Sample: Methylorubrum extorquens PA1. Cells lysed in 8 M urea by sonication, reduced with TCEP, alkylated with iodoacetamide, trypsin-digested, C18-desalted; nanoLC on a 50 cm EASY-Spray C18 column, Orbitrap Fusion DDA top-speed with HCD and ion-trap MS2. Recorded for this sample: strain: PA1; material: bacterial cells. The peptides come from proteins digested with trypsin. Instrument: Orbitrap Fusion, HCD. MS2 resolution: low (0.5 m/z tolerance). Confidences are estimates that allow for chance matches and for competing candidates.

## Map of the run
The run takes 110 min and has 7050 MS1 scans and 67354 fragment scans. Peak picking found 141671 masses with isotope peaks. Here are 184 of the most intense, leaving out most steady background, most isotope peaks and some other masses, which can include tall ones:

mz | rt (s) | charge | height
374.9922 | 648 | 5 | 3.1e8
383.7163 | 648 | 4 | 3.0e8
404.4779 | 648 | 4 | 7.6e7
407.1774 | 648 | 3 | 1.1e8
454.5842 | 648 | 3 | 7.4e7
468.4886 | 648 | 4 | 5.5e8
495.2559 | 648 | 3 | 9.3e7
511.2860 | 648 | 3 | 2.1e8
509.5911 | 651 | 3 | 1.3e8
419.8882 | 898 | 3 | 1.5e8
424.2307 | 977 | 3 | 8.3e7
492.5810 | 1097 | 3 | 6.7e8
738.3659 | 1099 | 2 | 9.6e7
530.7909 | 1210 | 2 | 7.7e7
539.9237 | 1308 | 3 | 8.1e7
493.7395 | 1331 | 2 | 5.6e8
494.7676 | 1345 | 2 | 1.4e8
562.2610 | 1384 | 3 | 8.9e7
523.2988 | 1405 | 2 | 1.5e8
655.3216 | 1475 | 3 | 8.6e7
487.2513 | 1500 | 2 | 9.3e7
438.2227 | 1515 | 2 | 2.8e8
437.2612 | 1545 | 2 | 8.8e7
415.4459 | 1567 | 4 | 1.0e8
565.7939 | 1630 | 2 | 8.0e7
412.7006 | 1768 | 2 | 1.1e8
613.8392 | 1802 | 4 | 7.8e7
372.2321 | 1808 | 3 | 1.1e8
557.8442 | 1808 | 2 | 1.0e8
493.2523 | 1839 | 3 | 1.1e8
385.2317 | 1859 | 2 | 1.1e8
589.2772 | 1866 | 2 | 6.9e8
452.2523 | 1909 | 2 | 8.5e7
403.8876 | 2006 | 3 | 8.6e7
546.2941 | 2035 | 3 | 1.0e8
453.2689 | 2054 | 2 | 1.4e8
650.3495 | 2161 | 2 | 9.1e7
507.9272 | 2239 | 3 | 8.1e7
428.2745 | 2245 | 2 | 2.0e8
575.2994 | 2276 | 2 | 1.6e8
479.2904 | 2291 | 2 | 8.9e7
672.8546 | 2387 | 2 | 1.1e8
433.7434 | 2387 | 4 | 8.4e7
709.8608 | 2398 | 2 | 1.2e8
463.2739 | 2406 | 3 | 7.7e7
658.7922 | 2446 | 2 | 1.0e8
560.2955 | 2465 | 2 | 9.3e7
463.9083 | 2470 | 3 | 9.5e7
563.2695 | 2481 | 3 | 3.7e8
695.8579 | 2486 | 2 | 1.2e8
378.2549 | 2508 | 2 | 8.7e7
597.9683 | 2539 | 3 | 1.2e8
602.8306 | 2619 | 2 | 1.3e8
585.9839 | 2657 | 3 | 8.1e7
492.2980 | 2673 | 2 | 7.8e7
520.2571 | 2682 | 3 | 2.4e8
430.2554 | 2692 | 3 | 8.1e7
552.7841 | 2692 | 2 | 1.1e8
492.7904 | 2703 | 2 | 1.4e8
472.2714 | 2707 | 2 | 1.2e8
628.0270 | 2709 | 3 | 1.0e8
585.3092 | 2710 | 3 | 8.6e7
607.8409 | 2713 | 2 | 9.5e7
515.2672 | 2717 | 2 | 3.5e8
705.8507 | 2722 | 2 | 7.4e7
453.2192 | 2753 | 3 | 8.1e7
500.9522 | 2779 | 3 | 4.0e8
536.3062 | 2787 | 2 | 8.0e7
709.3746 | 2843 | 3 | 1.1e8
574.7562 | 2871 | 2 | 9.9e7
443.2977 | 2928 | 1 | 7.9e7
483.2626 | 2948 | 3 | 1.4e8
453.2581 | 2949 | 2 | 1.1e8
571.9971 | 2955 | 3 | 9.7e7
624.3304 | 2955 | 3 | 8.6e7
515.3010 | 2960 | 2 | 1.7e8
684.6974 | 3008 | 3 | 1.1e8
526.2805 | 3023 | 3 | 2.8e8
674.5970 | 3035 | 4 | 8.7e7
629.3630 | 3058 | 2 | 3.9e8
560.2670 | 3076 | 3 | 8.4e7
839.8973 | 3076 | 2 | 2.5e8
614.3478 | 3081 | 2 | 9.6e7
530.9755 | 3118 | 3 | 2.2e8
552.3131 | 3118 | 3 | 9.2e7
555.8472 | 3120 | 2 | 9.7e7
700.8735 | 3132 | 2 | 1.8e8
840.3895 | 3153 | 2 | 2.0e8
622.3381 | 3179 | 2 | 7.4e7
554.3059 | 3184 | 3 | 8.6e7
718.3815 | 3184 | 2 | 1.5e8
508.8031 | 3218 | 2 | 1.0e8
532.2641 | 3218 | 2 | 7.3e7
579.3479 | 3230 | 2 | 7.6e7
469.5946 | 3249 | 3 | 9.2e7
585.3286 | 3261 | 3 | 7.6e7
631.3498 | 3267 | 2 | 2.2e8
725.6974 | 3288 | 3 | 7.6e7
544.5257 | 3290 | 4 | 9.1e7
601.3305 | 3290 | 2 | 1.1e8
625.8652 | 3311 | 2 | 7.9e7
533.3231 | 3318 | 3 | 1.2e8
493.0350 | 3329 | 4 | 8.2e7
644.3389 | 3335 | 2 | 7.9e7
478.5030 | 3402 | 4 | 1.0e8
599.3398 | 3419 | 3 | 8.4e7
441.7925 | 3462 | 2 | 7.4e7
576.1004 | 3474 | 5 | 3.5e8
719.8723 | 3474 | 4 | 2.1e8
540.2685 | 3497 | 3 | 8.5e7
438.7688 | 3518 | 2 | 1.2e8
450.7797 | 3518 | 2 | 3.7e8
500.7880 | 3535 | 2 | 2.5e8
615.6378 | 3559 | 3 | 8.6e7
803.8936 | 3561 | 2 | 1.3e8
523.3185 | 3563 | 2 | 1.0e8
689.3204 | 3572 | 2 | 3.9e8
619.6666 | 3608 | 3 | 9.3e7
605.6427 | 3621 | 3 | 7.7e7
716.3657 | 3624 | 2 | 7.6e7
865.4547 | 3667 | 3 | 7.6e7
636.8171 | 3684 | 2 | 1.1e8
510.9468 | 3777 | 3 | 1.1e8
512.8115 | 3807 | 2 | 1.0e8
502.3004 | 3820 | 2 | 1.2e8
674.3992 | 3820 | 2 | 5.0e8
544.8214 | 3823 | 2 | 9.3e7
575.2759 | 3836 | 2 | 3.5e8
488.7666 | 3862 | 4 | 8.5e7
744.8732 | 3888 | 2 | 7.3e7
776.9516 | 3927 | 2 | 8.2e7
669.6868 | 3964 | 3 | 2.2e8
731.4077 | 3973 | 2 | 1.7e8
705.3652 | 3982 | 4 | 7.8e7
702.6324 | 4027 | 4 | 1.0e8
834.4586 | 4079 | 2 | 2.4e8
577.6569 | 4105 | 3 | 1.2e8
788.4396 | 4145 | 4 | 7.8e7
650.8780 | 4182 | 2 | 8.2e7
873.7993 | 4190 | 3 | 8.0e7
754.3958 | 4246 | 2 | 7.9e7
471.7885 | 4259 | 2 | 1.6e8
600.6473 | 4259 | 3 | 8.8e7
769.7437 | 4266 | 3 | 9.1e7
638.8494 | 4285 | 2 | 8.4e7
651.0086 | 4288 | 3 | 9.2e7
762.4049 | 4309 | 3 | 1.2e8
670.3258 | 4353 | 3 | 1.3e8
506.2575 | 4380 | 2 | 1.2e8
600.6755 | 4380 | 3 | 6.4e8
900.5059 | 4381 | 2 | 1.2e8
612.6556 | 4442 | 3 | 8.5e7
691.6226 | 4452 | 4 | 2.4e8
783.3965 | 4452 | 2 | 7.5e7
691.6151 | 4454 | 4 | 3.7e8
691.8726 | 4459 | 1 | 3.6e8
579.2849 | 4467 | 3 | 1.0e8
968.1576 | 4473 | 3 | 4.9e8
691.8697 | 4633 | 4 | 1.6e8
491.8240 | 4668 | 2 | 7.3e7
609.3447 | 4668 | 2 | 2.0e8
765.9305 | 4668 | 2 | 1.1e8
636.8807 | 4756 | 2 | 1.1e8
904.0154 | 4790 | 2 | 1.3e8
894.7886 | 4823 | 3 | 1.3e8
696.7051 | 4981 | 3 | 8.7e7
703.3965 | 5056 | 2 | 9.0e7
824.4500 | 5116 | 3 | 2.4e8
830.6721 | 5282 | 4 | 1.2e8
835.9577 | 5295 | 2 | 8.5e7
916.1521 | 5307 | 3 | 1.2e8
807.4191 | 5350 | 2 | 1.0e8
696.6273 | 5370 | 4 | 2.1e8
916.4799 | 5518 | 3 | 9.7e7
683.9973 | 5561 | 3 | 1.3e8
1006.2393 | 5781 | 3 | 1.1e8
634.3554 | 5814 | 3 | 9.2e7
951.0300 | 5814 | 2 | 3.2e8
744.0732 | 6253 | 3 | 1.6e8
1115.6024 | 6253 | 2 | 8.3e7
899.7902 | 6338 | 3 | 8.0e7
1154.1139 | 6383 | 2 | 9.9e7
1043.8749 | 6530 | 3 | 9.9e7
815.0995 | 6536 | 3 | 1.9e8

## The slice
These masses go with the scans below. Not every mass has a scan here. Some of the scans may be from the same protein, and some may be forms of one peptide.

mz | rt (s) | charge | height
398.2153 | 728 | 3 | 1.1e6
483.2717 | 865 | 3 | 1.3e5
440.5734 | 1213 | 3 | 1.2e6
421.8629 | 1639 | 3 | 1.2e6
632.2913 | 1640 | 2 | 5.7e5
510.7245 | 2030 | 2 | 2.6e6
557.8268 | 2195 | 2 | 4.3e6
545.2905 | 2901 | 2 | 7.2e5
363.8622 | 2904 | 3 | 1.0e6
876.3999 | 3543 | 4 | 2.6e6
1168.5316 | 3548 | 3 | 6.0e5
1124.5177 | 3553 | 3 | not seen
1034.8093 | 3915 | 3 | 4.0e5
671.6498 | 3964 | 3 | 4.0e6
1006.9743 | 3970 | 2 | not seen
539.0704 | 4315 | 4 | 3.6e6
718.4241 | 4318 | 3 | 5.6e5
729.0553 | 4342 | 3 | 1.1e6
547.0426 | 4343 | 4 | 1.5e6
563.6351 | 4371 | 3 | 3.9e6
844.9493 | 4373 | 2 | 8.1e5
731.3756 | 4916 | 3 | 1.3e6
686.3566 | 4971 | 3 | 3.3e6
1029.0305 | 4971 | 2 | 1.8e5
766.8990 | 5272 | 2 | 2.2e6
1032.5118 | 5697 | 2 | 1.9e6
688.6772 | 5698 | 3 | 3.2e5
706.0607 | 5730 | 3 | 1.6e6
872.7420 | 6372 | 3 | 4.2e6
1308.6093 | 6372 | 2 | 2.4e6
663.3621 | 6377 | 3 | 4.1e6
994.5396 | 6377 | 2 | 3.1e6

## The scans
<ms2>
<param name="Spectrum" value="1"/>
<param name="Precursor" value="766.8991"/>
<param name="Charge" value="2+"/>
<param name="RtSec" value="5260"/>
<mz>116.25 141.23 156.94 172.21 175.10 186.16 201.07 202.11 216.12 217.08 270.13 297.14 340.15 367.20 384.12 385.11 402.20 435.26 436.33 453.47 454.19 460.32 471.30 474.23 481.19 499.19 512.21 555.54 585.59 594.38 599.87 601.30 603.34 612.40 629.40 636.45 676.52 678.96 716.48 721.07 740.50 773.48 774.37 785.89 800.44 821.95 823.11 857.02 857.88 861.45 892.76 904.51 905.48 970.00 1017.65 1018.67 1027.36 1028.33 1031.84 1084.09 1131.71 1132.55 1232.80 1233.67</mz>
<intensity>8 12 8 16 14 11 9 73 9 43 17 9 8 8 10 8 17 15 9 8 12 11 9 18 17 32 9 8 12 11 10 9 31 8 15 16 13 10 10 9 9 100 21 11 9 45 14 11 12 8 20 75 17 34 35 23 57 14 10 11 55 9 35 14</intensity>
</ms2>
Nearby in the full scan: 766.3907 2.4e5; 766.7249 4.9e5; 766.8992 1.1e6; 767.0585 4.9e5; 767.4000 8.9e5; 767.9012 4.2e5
Call: SNVTNLMGIEWLR [99%]
Source protein: Amidinotransferase (gatm, A0A1S1P0T0, Methylorubrum extorquens)
Fragment annotation: y1 (175.10), b2 (202.11), b4 (402.20), y3 (474.23), b5-NH3 (499.19), y4 (603.34), b6-NH3 (612.40), b6 (629.40), y5 (716.48), y6 (773.48), y6 13C (774.37), b8-NH3 (800.44), y7 (904.51), y7 13C (905.48), y8 (1017.65), y8 13C (1018.67), y9 (1131.71), y9 13C (1132.55), y10 (1232.80), y10 13C (1233.67)

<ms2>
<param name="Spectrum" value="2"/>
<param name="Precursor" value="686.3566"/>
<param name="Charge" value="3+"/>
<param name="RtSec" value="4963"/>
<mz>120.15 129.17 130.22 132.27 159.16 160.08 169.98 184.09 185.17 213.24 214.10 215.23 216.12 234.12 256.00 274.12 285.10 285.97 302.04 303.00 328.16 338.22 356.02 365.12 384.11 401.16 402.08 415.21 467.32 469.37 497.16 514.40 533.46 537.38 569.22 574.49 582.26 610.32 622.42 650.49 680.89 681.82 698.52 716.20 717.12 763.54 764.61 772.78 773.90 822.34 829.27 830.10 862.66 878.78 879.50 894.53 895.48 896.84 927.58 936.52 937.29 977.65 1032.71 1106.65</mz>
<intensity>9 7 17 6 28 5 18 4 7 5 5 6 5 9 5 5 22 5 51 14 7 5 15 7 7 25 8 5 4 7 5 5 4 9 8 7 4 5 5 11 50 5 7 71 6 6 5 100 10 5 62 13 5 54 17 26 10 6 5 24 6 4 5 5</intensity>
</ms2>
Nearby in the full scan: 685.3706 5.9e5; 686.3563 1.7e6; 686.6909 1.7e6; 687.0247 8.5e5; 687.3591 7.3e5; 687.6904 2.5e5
Call: WDVLIAPRPDPVEGFMSK [99%]
Source protein: Amidinotransferase (gatm, A0A1S1P0T0, Methylorubrum extorquens)
Fragment annotation: immonium F (120.15), y1-H2O (129.17), immonium W (159.16), y2 (234.12), a2 (274.12), y5(2+) or b2-NH3 (285.10), b2 (302.04), y3 (365.12), b3 (401.16), b3 13C (402.08), y5 (569.22), b10(2+) (582.26), y13(2+) (716.20), y14(2+) (772.78), y15(2+) (829.27), y16(2+) (878.78), y8 (894.53), y8 13C (895.48)

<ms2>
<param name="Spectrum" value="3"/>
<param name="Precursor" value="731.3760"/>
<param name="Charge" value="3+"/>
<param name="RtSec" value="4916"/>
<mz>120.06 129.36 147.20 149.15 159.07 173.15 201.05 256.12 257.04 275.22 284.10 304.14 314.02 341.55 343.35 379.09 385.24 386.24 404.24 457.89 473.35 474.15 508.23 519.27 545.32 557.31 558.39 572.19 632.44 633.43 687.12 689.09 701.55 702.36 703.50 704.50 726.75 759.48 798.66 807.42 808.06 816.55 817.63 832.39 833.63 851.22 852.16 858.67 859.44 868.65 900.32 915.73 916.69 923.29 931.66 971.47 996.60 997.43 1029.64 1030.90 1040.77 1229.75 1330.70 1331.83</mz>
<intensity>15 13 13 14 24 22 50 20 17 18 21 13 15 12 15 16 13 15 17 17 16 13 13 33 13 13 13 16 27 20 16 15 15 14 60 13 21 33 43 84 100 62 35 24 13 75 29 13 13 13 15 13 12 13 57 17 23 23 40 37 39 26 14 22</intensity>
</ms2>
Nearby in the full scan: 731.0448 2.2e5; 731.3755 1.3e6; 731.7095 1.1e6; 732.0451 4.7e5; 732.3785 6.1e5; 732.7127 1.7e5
Call: ISMC[Carbamidomethyl]SPWTSINVLAIDEKK [99%]
Source protein: Amidinotransferase (gatm, A0A1S1P0T0, Methylorubrum extorquens)
Fragment annotation: y1 (147.20), immonium W (159.07), a2 (173.15), b2 (201.05), y2 (275.22), a3 (304.14), y3-H2O (386.24), y3 (404.24), y4 (519.27), y10(2+) (572.19), y5 (632.44), b12(2+) (689.09), y6 (703.50), y6 13C (704.50), y14(2+) (807.42), y7 (816.55), y7 13C (817.63), y15(2+) (851.22), y8 (915.73), y17(2+) (996.60), y9 (1029.64), y11 (1229.75), y12 (1330.70)

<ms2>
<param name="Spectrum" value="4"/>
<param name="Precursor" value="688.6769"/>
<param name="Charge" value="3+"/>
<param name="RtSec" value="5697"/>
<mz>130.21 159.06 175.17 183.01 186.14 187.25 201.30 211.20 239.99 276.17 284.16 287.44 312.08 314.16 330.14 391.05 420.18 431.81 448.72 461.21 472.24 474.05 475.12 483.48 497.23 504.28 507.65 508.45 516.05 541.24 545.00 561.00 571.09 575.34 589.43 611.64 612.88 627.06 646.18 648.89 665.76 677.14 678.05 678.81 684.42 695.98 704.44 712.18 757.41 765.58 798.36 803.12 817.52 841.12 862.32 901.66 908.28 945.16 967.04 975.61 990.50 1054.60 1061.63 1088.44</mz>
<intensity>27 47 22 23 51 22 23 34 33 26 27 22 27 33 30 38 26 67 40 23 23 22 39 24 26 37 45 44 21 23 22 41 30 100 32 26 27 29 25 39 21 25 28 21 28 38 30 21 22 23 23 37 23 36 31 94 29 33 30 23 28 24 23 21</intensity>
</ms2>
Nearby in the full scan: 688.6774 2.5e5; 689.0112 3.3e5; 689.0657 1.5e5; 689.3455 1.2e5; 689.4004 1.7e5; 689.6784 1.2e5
Relative to scan 3, this peptide measures about 128.10 Da lighter. Shifted by that mass: that scan's y3 to 276.17 (y2 here), y4 to 391.05 (y3 here), y5 to 504.28 (y4 here), y6 to 575.34 (y5 here), y9 to 901.66 (y8 here).
Call: ISMC[Carbamidomethyl]SPWTSINVLAIDEK [99%]
Source protein: Amidinotransferase (gatm, A0A1S1P0T0, Methylorubrum extorquens)
Fragment annotation: immonium W (159.06), y2 (276.17), b3-H2O (314.16), y3 (391.05), y4 (504.28), y9(2+) (507.65), y5 (575.34), b7 (862.32), y8 (901.66), y17-H2O(2+) (967.04)

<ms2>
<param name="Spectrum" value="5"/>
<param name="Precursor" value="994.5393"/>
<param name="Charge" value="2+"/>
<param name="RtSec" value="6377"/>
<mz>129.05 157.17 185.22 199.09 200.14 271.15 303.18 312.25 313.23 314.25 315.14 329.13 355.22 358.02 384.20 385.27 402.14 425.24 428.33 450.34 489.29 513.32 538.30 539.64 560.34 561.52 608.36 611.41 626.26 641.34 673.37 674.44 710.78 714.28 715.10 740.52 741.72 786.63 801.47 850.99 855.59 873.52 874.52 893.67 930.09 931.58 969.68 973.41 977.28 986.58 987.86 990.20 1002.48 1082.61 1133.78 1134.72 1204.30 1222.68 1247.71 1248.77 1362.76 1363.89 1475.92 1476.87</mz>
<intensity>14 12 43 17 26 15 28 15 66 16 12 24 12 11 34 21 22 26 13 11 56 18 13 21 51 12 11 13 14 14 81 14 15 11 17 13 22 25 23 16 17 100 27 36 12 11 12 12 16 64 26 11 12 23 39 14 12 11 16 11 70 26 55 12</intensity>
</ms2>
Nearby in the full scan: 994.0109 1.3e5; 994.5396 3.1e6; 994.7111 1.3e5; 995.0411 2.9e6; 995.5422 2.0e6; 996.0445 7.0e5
Call: LAQAELDNFISILAGEGVK [99%]
Source protein: Amidinotransferase (gatm, A0A1S1P0T0, Methylorubrum extorquens)
Fragment annotation: y1-H2O (129.05), a2 (157.17), b2 (185.22), y3 (303.18), b3 (313.23), b4 (384.20), y5 (489.29), b5 (513.32), y6 (560.34), y6 13C (561.52), b6-H2O (608.36), b6 (626.26), y7 (673.37), y7 13C (674.44), y8 (786.63), b8 (855.59), y9 (873.52), y9 13C (874.52), y17-H2O(2+) (893.67), y10-NH3 (969.68), y10 (986.58), b9 (1002.48), y11 (1133.78), y11 13C (1134.72), y12 (1247.71), y12 13C (1248.77), y13 (1362.76), y13 13C (1363.89), y14 (1475.92), y14 13C (1476.87)

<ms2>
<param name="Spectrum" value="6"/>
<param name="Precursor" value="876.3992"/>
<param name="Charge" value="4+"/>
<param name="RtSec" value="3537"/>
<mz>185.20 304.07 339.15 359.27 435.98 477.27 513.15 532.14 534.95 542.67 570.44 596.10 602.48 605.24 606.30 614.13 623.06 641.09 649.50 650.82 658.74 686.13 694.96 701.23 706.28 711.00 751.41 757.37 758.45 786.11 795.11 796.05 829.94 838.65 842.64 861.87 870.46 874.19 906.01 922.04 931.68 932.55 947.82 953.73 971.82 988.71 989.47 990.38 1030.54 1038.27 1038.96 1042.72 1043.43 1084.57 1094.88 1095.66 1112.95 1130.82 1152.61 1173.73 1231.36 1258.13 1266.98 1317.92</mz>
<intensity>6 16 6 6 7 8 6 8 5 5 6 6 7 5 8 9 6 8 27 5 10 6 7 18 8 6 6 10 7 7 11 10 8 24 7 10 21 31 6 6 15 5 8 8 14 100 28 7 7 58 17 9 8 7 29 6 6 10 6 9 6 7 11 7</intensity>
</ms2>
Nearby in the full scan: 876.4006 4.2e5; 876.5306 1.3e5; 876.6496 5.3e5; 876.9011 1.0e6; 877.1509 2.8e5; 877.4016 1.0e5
Call: MDREPQITADSALVNDASSTGFSQGYEGRDER [99%]
Source protein: Amidinotransferase (gatm, A0A1S1P0T0, Methylorubrum extorquens)
Fragment annotation: y2 (304.07), b7(2+) (435.98), b4 (532.14), b11(2+) (623.06), b12-H2O(2+) (649.50), b12(2+) (658.74), y12(2+) (701.23), y13(2+) (751.41), b6 (757.37), y14(2+) (795.11), y15(2+) (838.65), b7 (870.46), y16(2+) (874.19), y17(2+) (931.68), y18(2+) (988.71), y19(2+) (1038.27), b9 (1042.72), b20-H2O(2+) or b20-NH3(2+) (1043.43), y20(2+) (1094.88), y22(2+) (1173.73), y23(2+) (1231.36), y24(2+) (1266.98)

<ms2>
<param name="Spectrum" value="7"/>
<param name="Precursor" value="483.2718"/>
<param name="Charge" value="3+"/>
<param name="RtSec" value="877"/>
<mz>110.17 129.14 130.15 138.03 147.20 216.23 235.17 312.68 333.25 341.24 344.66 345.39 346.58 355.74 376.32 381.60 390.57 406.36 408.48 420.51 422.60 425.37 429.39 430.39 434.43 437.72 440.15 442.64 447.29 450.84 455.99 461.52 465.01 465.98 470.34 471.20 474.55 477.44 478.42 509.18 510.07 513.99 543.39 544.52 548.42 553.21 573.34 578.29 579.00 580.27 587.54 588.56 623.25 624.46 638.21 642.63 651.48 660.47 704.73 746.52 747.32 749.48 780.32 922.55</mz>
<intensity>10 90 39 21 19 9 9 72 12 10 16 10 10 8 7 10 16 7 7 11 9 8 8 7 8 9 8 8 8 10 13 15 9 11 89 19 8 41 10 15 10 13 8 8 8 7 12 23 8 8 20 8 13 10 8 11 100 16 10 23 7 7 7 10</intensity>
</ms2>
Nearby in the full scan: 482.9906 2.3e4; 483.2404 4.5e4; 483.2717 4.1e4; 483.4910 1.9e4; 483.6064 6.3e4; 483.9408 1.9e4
Call: VRRPDTVDFSKK [95%]
Source protein: Amidinotransferase (gatm, A0A1S1P0T0, Methylorubrum extorquens)
Fragment annotation: y1 (147.20), b5(2+) or y5(2+) (312.68), y8(2+) or b8(2+) (470.34), p-H2O(3+) (477.44), y4 or b4 (509.18), b10-H2O(2+) (578.29), b10(2+) (587.54), b11(2+) (651.48)

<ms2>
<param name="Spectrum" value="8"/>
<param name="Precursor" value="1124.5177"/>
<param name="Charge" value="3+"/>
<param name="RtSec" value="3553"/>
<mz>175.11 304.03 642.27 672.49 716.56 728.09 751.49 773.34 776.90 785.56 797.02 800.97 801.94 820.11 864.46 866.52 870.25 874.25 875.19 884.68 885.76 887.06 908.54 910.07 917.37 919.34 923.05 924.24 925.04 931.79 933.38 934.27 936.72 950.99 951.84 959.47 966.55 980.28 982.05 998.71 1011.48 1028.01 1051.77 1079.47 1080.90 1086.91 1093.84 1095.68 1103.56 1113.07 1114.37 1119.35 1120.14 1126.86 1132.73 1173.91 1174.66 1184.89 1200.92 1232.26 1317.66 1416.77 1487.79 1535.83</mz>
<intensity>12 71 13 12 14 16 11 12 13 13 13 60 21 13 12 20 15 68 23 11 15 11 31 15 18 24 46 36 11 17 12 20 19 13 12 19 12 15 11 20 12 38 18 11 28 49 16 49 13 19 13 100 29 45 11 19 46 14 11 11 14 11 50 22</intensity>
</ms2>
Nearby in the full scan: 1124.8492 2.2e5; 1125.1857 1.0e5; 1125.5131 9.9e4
Against scan 6, the neutral mass is about 131.04 Da lighter. The peaks in common include that scan's y2, y13(2+), y16(2+), y17(2+) and y22(2+).
Call: DREPQITADSALVNDASSTGFSQGYEGRDER [90%]
Source protein: Amidinotransferase (gatm, A0A1S1P0T0, Methylorubrum extorquens)
Fragment annotation: y1 (175.11), y2 (304.03), y11(2+) (672.49), y13(2+) (751.49), y16(2+) (874.25), y17(2+) (931.79), b21-H2O(2+) (1079.47), y22(2+) (1173.91)

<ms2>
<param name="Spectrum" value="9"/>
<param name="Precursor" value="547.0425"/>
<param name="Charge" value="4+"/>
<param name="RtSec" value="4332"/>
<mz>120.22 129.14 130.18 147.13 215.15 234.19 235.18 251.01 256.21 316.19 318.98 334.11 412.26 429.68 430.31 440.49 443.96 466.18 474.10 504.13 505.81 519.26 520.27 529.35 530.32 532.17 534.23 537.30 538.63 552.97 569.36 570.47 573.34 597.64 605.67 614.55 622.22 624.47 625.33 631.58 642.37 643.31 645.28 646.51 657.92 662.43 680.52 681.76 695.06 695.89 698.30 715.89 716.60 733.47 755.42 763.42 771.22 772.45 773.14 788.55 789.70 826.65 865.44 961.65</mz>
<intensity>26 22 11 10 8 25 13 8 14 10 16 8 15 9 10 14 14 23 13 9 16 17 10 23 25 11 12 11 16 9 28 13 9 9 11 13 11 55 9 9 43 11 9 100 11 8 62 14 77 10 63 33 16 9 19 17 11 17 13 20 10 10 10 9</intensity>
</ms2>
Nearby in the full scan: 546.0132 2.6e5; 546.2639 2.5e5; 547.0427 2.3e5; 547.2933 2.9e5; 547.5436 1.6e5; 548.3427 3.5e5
Against scan 2, this peptide measures about 128.09 Da heavier. The peaks in common include scan 2's y2, y5, y13(2+) and y14(2+). Shifted by that mass, divided by the ion's charge: that scan's b2 to 430.31 (b3 here), b3 to 529.35 (b4 here), b10(2+) to 646.51 (b11(2+) here).
Call: KWDVLIAPRPDPVEGFMSK [99%]
Source protein: Amidinotransferase (gatm, A0A1S1P0T0, Methylorubrum extorquens)
Fragment annotation: immonium F (120.22), y1-H2O (129.14), y1 (147.13), y2 (234.19), b3-H2O (412.26), b3 (430.31), b4 (529.35), y5 (569.36), y5 13C (570.47), y17(3+) or b5-H2O (624.47), b5 (642.37), b5 13C (643.31), b11(2+) (646.51), y12(2+) (680.52), b12(2+) (695.06), y6 (698.30), y13(2+) (715.89), b6 (755.42), y14(2+) (772.45)

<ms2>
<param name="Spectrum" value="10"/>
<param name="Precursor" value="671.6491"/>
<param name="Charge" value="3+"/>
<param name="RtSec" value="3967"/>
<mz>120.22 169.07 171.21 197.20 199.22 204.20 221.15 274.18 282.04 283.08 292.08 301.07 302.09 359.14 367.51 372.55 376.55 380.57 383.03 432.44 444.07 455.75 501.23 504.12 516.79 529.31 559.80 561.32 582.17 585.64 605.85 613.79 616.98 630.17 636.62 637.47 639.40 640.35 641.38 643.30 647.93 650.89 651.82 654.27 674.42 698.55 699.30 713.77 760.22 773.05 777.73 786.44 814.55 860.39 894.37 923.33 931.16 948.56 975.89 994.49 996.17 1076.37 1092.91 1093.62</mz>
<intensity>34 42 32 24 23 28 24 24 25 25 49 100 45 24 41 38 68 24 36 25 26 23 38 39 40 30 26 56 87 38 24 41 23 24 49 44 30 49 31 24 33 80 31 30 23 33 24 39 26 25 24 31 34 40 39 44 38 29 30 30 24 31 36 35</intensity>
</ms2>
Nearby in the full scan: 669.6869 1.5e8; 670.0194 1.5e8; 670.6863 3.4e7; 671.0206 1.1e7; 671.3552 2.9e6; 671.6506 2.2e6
Call: C[Carbamidomethyl]PQPMHIDSSFMPLAPGK [95%]
Source protein: Amidinotransferase (gatm, A0A1S1P0T0, Methylorubrum extorquens)
Fragment annotation: immonium F (120.22), y2 (204.20), y3-H2O (283.08), y3 (301.07), y6 (582.17), b11(2+) (650.89), y15(2+) (814.55), y8 (860.39)

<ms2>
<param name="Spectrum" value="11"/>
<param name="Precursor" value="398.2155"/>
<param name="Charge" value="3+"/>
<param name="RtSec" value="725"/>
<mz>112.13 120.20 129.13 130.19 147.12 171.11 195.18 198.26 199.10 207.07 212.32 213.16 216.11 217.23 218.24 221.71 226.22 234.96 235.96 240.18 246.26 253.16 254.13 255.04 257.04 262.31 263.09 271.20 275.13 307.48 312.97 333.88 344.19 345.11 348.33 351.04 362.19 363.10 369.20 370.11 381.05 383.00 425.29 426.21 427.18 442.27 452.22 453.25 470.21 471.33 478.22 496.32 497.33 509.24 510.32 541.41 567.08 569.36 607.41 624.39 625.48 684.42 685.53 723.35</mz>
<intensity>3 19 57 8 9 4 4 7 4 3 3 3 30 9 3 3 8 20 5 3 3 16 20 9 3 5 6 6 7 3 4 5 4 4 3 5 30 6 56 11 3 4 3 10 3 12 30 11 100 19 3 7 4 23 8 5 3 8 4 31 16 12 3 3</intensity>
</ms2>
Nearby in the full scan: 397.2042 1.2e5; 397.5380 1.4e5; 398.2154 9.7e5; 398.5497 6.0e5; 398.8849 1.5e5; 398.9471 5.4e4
Call: RPDTVDFSKK [99%]
Source protein: Amidinotransferase (gatm, A0A1S1P0T0, Methylorubrum extorquens)
Fragment annotation: immonium F (120.20), a1 or y1-H2O (129.13), y1 (147.12), a2 (226.22), b2 (254.13), y2 (275.13), y3-H2O (344.19), y3 or y6(2+) (362.19), b3 (369.20), b3 13C (370.11), a4 (442.27), b4-H2O (452.22), b4 or y8(2+) (470.21), y4 (509.24), y4 13C (510.32), b5 (569.36), y5 (624.39), y5 13C (625.48), b6 (684.42), b6 13C (685.53), y6 (723.35)

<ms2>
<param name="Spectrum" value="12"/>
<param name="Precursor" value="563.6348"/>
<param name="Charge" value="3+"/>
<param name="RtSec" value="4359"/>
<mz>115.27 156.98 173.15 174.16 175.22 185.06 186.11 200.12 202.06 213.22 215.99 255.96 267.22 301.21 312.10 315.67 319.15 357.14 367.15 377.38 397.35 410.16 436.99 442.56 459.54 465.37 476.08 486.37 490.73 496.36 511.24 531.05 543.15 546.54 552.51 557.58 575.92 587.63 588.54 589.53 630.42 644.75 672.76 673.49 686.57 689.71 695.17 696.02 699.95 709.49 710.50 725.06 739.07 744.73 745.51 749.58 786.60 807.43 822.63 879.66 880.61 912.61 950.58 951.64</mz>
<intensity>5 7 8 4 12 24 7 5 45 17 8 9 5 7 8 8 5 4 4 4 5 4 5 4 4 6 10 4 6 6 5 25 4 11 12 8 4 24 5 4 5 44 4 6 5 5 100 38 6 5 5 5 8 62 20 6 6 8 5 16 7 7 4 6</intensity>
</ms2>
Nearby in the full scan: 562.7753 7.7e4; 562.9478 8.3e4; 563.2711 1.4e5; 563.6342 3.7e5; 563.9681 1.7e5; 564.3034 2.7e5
Compared with scan 1, this peptide measures about 156.10 Da heavier. The peaks in common include scan 1's b2 and y1. Shifted by that mass: scan 1's y3 to 630.42 (y4 here).
Call: SNVTNLMGIEWLRR [99%]
Source protein: Amidinotransferase (gatm, A0A1S1P0T0, Methylorubrum extorquens)
Fragment annotation: y1 (175.22), b2-NH3 (185.06), b2 (202.06), b3 (301.21), y7(2+) (465.37), y8(2+) (531.05), y9(2+) (587.63), y4 (630.42), y10(2+) (644.75), y11(2+) (695.17), y12(2+) (744.73)

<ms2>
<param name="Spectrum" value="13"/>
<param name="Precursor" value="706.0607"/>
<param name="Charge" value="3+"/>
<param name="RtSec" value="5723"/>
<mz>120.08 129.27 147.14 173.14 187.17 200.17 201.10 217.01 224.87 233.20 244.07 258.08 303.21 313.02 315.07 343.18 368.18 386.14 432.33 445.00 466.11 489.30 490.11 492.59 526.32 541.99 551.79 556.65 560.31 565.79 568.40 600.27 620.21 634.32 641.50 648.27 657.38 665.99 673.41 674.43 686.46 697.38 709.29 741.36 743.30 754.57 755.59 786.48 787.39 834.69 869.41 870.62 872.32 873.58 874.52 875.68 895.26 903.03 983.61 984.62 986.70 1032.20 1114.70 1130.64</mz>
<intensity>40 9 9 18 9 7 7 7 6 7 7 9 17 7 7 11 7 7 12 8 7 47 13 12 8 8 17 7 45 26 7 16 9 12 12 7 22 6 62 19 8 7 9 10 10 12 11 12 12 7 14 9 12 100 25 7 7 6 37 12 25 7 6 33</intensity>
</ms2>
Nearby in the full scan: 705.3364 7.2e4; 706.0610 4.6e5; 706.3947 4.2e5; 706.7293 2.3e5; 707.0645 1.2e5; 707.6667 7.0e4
Compared with scan 5, this peptide measures about 128.10 Da heavier. The peaks in common include that scan's y3, y5, y6, y7, y8, y9 and y10. Moved by the same mass: that scan's b5 to 641.50 (b6 here), b6 to 754.57 (b7 here), b8 to 983.61 (b9 here), b9 to 1130.64 (b10 here).
Call: KLAQAELDNFISILAGEGVK [99%]
Source protein: Amidinotransferase (gatm, A0A1S1P0T0, Methylorubrum extorquens)
Fragment annotation: immonium F (120.08), y1 (147.14), y3 (303.21), y4 (432.33), y5 (489.30), y5 13C (490.11), b9(2+) (492.59), y6 (560.31), b10(2+) (565.79), b6 (641.50), b12(2+) (665.99), y7 (673.41), y7 13C (674.43), b7 (754.57), y8 (786.48), b8 (869.41), y9 (873.58), y9 13C (874.52), b9 (983.61), b9 13C (984.62), y10 (986.70), b10 (1130.64)

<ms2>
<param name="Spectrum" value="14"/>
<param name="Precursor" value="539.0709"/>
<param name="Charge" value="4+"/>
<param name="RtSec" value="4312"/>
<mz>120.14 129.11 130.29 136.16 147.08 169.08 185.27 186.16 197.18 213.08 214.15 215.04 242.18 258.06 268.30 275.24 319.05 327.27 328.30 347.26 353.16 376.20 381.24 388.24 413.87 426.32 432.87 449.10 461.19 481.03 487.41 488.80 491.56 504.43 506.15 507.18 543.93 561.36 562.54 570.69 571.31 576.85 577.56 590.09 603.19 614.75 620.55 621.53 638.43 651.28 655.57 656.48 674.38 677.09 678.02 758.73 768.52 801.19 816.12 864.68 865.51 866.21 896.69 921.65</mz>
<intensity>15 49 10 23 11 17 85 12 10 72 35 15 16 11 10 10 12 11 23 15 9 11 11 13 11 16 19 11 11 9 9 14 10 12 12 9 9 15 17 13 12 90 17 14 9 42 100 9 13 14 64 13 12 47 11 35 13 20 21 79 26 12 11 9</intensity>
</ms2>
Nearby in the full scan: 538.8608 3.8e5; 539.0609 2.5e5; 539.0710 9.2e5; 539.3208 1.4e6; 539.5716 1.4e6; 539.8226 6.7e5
Call: VLVNPDYIDVEKLPAVLKK [99%]
Source protein: Amidinotransferase (gatm, A0A1S1P0T0, Methylorubrum extorquens)
Fragment annotation: y1-H2O (129.11), immonium Y (136.16), y1 (147.08), a2 (185.27), b2 (213.08), y2 (275.24), y3 (388.24), b4 (426.32), y4 (487.41), y15(3+) (576.85), y16(3+) (614.75), y11(2+) (620.55), b6 or y6-NH3 (638.43), y6 (655.57), y6 13C (656.48), y12(2+) (677.09), y13(2+) (758.73), y7 (768.52), y14(2+) (816.12), y15(2+) (864.68), y8 (896.69), y16(2+) (921.65)

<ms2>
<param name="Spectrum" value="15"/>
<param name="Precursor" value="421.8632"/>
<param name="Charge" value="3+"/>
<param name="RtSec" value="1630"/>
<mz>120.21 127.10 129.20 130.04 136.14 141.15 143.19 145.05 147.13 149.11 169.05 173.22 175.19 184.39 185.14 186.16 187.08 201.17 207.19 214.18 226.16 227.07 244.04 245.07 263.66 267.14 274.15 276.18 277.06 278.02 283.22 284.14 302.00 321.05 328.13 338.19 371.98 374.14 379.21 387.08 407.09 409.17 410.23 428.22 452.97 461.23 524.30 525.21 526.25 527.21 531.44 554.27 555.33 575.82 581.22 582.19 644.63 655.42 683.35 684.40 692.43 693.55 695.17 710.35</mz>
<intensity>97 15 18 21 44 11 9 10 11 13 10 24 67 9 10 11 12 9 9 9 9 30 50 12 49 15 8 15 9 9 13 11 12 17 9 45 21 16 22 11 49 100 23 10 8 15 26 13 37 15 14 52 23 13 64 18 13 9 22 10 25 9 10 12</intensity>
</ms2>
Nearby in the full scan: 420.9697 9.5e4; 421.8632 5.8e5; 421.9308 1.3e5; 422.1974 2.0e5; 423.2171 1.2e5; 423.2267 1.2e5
Call: SRYFEGDAYR [99%]
Source protein: Amidinotransferase (gatm, A0A1S1P0T0, Methylorubrum extorquens)
Fragment annotation: immonium F (120.21), immonium Y (136.14), y1 (175.19), b2-H2O (226.16), b2-NH3 (227.07), b2 (244.04), y2 (338.19), a3 (379.21), b3 (407.09), y3 (409.17), y3 13C (410.23), b7(2+) (428.22), y4 (524.30), b4 (554.27), b4 13C (555.33), y5 (581.22), y5 13C (582.19), b5 (683.35), b5 13C (684.40), y6 (710.35)

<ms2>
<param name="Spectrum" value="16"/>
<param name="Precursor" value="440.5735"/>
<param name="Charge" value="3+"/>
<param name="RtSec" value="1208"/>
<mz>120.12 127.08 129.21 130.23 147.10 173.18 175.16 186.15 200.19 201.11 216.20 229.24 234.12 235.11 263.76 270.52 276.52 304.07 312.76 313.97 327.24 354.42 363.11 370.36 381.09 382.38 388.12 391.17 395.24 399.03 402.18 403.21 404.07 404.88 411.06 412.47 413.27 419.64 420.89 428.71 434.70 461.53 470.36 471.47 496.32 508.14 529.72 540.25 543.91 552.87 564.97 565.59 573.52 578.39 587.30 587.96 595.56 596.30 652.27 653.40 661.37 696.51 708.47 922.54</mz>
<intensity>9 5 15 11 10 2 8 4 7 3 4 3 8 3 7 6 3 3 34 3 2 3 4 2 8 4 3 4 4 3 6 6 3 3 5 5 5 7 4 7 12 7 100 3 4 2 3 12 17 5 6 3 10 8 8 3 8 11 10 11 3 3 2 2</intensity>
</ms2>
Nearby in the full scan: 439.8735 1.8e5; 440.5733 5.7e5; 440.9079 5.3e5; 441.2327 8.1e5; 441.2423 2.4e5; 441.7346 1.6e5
Call: VRRPDTVDFSK [99%]
Source protein: Amidinotransferase (gatm, A0A1S1P0T0, Methylorubrum extorquens)
Fragment annotation: immonium F (120.12), y1 (147.10), y2 (234.12), b5(2+) (312.76), y3 (381.09), b3-NH3 (395.24), p-H2O(3+) (434.70), b8(2+) (470.36), y4 (496.32), b9(2+) (543.91), b10(2+) (587.30)

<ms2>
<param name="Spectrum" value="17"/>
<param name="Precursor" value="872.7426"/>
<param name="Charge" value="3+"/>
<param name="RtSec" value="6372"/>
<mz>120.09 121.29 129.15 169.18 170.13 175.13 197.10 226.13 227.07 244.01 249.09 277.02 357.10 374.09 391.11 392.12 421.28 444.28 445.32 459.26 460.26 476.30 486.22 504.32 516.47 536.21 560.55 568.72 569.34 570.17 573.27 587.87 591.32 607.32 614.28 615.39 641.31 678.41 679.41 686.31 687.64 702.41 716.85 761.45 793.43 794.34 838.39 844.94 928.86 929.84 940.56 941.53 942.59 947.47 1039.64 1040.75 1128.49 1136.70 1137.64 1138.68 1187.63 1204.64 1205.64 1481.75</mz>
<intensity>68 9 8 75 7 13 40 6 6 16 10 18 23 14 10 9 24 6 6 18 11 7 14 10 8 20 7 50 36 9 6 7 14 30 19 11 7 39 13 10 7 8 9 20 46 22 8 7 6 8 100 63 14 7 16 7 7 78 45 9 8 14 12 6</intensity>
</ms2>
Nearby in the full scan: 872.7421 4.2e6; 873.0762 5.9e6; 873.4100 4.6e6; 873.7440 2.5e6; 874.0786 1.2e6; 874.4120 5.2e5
Call: AGEPMQFTVNEFEPVFDAADFVR [99%]
Source protein: Amidinotransferase (gatm, A0A1S1P0T0, Methylorubrum extorquens)
Fragment annotation: immonium F (120.09), b2 (129.15), y1 (175.13), y3 (421.28), b5 (486.22), y4 (536.21), y10(2+) (568.72), y5 (607.32), b6 (614.28), y6 (678.41), y6 13C (679.41), b7 (761.45), y7 (793.43), y7 13C (794.34), y16(2+) (928.86), y8 (940.56), y8 13C (941.53), y9 (1039.64), y9 13C (1040.75), y10 (1136.70), y10 13C (1137.64), b11-NH3 (1187.63), b11 (1204.64), b11 13C (1205.64)

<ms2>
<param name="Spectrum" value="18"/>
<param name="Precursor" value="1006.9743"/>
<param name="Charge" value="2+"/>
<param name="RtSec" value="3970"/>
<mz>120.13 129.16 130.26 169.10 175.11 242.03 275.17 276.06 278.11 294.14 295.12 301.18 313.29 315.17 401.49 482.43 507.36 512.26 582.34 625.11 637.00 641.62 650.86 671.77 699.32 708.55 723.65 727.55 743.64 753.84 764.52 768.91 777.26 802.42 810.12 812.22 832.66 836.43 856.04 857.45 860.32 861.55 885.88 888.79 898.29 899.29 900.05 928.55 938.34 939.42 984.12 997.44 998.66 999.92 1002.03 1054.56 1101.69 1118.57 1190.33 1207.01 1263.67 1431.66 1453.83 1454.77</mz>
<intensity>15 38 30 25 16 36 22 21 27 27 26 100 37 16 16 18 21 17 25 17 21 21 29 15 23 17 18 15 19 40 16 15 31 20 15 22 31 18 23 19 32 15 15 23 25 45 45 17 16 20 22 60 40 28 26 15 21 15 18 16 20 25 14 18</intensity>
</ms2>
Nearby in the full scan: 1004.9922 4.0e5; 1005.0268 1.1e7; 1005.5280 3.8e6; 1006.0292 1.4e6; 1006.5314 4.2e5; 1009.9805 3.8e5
Same neutral mass as scan 10, at another charge and at about the same time. Shared peaks include scan 10's b11(2+), y3, y6 and y8.
Call: C[Carbamidomethyl]PQPMHIDSSFMPLAPGK [85%]
Source protein: Amidinotransferase (gatm, A0A1S1P0T0, Methylorubrum extorquens)
Fragment annotation: immonium F (120.13), y1-H2O (129.16), y3 (301.18), y6 (582.34), b11(2+) (650.86), a7 (836.43), y8 (860.32), b12 (1431.66)

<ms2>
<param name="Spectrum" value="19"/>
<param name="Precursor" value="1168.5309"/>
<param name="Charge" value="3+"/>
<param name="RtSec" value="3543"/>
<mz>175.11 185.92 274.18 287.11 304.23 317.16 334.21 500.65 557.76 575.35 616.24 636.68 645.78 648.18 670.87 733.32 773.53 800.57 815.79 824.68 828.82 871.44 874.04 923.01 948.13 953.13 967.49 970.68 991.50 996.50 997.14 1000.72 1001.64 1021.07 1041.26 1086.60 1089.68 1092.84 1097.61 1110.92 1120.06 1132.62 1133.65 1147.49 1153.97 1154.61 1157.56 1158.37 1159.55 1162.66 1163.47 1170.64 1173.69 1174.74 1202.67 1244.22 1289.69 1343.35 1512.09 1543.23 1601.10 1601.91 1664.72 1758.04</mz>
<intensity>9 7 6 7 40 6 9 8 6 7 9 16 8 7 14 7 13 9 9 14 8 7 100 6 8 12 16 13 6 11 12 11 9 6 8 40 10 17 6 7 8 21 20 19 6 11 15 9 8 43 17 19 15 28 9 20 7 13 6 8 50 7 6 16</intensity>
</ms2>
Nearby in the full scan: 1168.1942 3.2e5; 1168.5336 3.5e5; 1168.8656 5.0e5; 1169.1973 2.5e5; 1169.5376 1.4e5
Call: MDREPQITADSALVNDASSTGFSQGYEGRDER at M+1 [85%]
Source protein: Amidinotransferase (gatm, A0A1S1P0T0, Methylorubrum extorquens)
Fragment annotation: y1 (175.11), y2-NH3 (287.11), y2 (304.23), y4 (575.35), y16(2+) (874.04), y30(3+) (1086.60), b22(2+) (1153.97), b10 (1157.56), b10 13C (1158.37), y22(2+) (1173.69), b11 (1244.22), y11 (1343.35), b31(2+) (1664.72)

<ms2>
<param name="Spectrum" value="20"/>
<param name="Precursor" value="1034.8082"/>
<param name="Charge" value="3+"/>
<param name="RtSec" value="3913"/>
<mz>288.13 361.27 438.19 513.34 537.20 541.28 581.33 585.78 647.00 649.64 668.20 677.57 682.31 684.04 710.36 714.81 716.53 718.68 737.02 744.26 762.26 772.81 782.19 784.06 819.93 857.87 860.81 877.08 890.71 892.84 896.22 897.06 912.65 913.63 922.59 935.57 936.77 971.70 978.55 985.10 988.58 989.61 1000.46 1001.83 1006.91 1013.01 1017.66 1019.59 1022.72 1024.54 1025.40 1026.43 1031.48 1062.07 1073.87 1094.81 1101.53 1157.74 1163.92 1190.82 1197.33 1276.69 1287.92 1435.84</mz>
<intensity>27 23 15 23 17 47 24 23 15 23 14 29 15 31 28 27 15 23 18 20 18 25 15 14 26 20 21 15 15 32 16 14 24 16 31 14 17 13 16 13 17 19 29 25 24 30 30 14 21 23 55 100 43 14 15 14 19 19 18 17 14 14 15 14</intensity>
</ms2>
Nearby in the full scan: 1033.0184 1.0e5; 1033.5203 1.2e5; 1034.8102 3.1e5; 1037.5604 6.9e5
Call: MDREPQITADSALVNDASSTGFSQGYEGR [90%]
Source protein: Amidinotransferase (gatm, A0A1S1P0T0, Methylorubrum extorquens)
Fragment annotation: y3 (361.27), y5 (581.33), b13(2+) (714.81), b8 (971.70), y9 (1000.46), b19(2+) (1001.83), b9-H2O (1024.54), y10 (1101.53), b10 (1157.74)

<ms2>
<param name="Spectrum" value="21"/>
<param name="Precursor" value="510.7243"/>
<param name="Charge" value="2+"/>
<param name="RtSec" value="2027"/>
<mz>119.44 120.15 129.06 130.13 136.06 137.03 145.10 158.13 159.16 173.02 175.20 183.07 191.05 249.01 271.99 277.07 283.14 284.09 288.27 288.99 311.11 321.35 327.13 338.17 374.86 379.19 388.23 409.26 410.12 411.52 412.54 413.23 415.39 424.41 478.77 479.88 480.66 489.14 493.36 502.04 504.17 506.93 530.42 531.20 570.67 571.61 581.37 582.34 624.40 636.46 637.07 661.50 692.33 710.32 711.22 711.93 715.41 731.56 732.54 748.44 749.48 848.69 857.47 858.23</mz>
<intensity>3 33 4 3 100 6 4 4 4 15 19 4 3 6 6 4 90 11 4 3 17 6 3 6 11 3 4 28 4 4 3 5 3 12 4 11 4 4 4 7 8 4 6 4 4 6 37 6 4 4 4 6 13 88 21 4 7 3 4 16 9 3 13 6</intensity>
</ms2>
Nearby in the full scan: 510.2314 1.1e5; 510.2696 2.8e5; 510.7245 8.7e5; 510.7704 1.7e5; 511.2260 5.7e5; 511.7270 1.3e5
Relative to scan 15, this peptide measures about 243.13 Da lighter. Recurring here: scan 15's y1, y2, y3, y5 and y6. Moved by the same mass: that scan's b4 to 311.11 (b2 here).
Call: YFEGDAYR [99%]
Source protein: Amidinotransferase (gatm, A0A1S1P0T0, Methylorubrum extorquens)
Fragment annotation: immonium F (120.15), y1-NH3 (158.13), y1 (175.20), a2 (283.14), b2 (311.11), y2 (338.17), y3 (409.26), y3 13C (410.12), y5 (581.37), y5 13C (582.34), y6-H2O (692.33), y6 (710.32), y6 13C (711.22), y7 (857.47)

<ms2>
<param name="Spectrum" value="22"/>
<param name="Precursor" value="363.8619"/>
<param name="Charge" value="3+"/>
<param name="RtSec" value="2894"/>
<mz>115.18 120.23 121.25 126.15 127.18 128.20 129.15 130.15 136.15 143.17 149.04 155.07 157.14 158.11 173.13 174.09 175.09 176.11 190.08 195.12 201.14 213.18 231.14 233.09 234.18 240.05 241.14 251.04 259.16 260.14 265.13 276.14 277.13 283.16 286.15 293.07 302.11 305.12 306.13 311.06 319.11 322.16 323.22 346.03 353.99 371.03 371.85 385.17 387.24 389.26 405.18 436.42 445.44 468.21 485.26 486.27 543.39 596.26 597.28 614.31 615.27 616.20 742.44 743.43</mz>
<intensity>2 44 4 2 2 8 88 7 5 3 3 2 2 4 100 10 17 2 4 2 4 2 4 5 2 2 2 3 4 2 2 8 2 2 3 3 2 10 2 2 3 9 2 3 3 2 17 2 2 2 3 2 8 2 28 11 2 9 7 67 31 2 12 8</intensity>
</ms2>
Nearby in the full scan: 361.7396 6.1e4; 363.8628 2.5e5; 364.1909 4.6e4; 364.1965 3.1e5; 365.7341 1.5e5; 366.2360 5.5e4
Call: SLFKEYFR [99%]
Source protein: Amidinotransferase (gatm, A0A1S1P0T0, Methylorubrum extorquens)
Fragment annotation: immonium F (120.23), immonium Y (136.15), y1-NH3 (158.11), a2 (173.13), y1 (175.09), b2 (201.14), y2-NH3 (305.12), y2 (322.16), y5(2+) (371.85), y6(2+) (445.44), y3 (485.26), y3 13C (486.27), y4-H2O (596.26), y4 (614.31), y4 13C (615.27), y5 (742.44)

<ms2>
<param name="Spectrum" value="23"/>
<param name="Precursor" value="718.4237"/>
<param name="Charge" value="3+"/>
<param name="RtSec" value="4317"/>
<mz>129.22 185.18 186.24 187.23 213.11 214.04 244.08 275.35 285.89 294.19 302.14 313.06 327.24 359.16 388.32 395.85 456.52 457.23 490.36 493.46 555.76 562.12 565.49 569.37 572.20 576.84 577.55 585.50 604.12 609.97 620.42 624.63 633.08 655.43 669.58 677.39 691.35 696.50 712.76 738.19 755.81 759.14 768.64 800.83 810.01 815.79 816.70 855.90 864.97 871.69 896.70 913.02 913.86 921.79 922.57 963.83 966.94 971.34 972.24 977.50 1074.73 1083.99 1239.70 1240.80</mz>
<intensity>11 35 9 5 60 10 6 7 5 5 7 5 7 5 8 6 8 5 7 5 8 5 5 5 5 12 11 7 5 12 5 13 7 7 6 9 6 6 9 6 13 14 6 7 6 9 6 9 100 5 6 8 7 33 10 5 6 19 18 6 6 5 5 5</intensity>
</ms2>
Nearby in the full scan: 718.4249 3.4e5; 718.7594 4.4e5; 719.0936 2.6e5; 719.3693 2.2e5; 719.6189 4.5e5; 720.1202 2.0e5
The same neutral mass as scan 14, at another charge and at about the same time. The peaks in common include scan 14's y6, y7, y8, y12(2+), y14(2+), y15(2+), y15(3+) and y16(2+).
Call: VLVNPDYIDVEKLPAVLKK [99%]
Source protein: Amidinotransferase (gatm, A0A1S1P0T0, Methylorubrum extorquens)
Fragment annotation: y1-H2O or y2-H2O(2+) (129.22), a2 (185.18), b2 (213.11), y2 (275.35), b3-H2O (294.19), y3 (388.32), b10-H2O(2+) (555.76), y15(3+) (576.84), y6 (655.43), y12(2+) (677.39), p-H2O(3+) (712.76), y7 (768.64), y14(2+) (815.79), y15-H2O(2+) or y15-NH3(2+) (855.90), y15(2+) (864.97), y8 (896.70), y16-NH3(2+) or y16-H2O(2+) (913.02), y16(2+) (921.79), y17(2+) (971.34)

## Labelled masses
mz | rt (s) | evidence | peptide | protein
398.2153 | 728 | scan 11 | RPDTVDFSKK | gatm
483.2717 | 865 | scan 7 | VRRPDTVDFSKK | gatm
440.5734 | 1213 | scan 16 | VRRPDTVDFSK | gatm
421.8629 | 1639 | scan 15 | SRYFEGDAYR | gatm
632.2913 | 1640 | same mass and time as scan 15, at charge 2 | SRYFEGDAYR | gatm
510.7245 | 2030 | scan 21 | YFEGDAYR | gatm
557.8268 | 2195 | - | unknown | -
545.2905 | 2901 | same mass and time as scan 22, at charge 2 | SLFKEYFR | gatm
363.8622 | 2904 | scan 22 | SLFKEYFR | gatm
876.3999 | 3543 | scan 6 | MDREPQITADSALVNDASSTGFSQGYEGRDER | gatm
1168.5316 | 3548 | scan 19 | MDREPQITADSALVNDASSTGFSQGYEGRDER at M+1 | gatm
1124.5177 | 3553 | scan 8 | DREPQITADSALVNDASSTGFSQGYEGRDER | gatm
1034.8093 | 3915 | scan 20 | MDREPQITADSALVNDASSTGFSQGYEGR | gatm
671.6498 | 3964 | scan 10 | C[Carbamidomethyl]PQPMHIDSSFMPLAPGK | gatm
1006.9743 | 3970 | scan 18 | C[Carbamidomethyl]PQPMHIDSSFMPLAPGK | gatm
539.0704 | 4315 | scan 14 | VLVNPDYIDVEKLPAVLKK | gatm
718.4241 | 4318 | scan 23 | VLVNPDYIDVEKLPAVLKK | gatm
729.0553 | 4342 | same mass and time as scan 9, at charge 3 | KWDVLIAPRPDPVEGFMSK | gatm
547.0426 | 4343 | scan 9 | KWDVLIAPRPDPVEGFMSK | gatm
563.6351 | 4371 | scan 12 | SNVTNLMGIEWLRR | gatm
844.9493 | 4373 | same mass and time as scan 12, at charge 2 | SNVTNLMGIEWLRR | gatm
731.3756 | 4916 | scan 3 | ISMC[Carbamidomethyl]SPWTSINVLAIDEKK | gatm
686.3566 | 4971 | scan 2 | WDVLIAPRPDPVEGFMSK | gatm
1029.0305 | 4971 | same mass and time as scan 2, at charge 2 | WDVLIAPRPDPVEGFMSK | gatm
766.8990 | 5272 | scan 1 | SNVTNLMGIEWLR | gatm
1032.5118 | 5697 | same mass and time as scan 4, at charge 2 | ISMC[Carbamidomethyl]SPWTSINVLAIDEK | gatm
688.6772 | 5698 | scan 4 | ISMC[Carbamidomethyl]SPWTSINVLAIDEK | gatm
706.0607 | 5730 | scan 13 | KLAQAELDNFISILAGEGVK | gatm
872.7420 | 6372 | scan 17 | AGEPMQFTVNEFEPVFDAADFVR | gatm
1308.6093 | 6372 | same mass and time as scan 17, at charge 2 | AGEPMQFTVNEFEPVFDAADFVR | gatm
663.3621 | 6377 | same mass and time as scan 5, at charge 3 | LAQAELDNFISILAGEGVK | gatm
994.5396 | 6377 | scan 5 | LAQAELDNFISILAGEGVK | gatm

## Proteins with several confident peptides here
- Scans 1, 2, 3, 4, 5, 6, 7, 8, 9, 10, 11, 12, 13, 14, 15, 16, 17, 18, 19, 20, 21, 22 and 23: 20 peptides of Amidinotransferase (gatm, A0A1S1P0T0, Methylorubrum extorquens). These scans cover residues 1-32, 98-129, 165-182, 211-233, 243-256 and 271-344 of its 397 residues.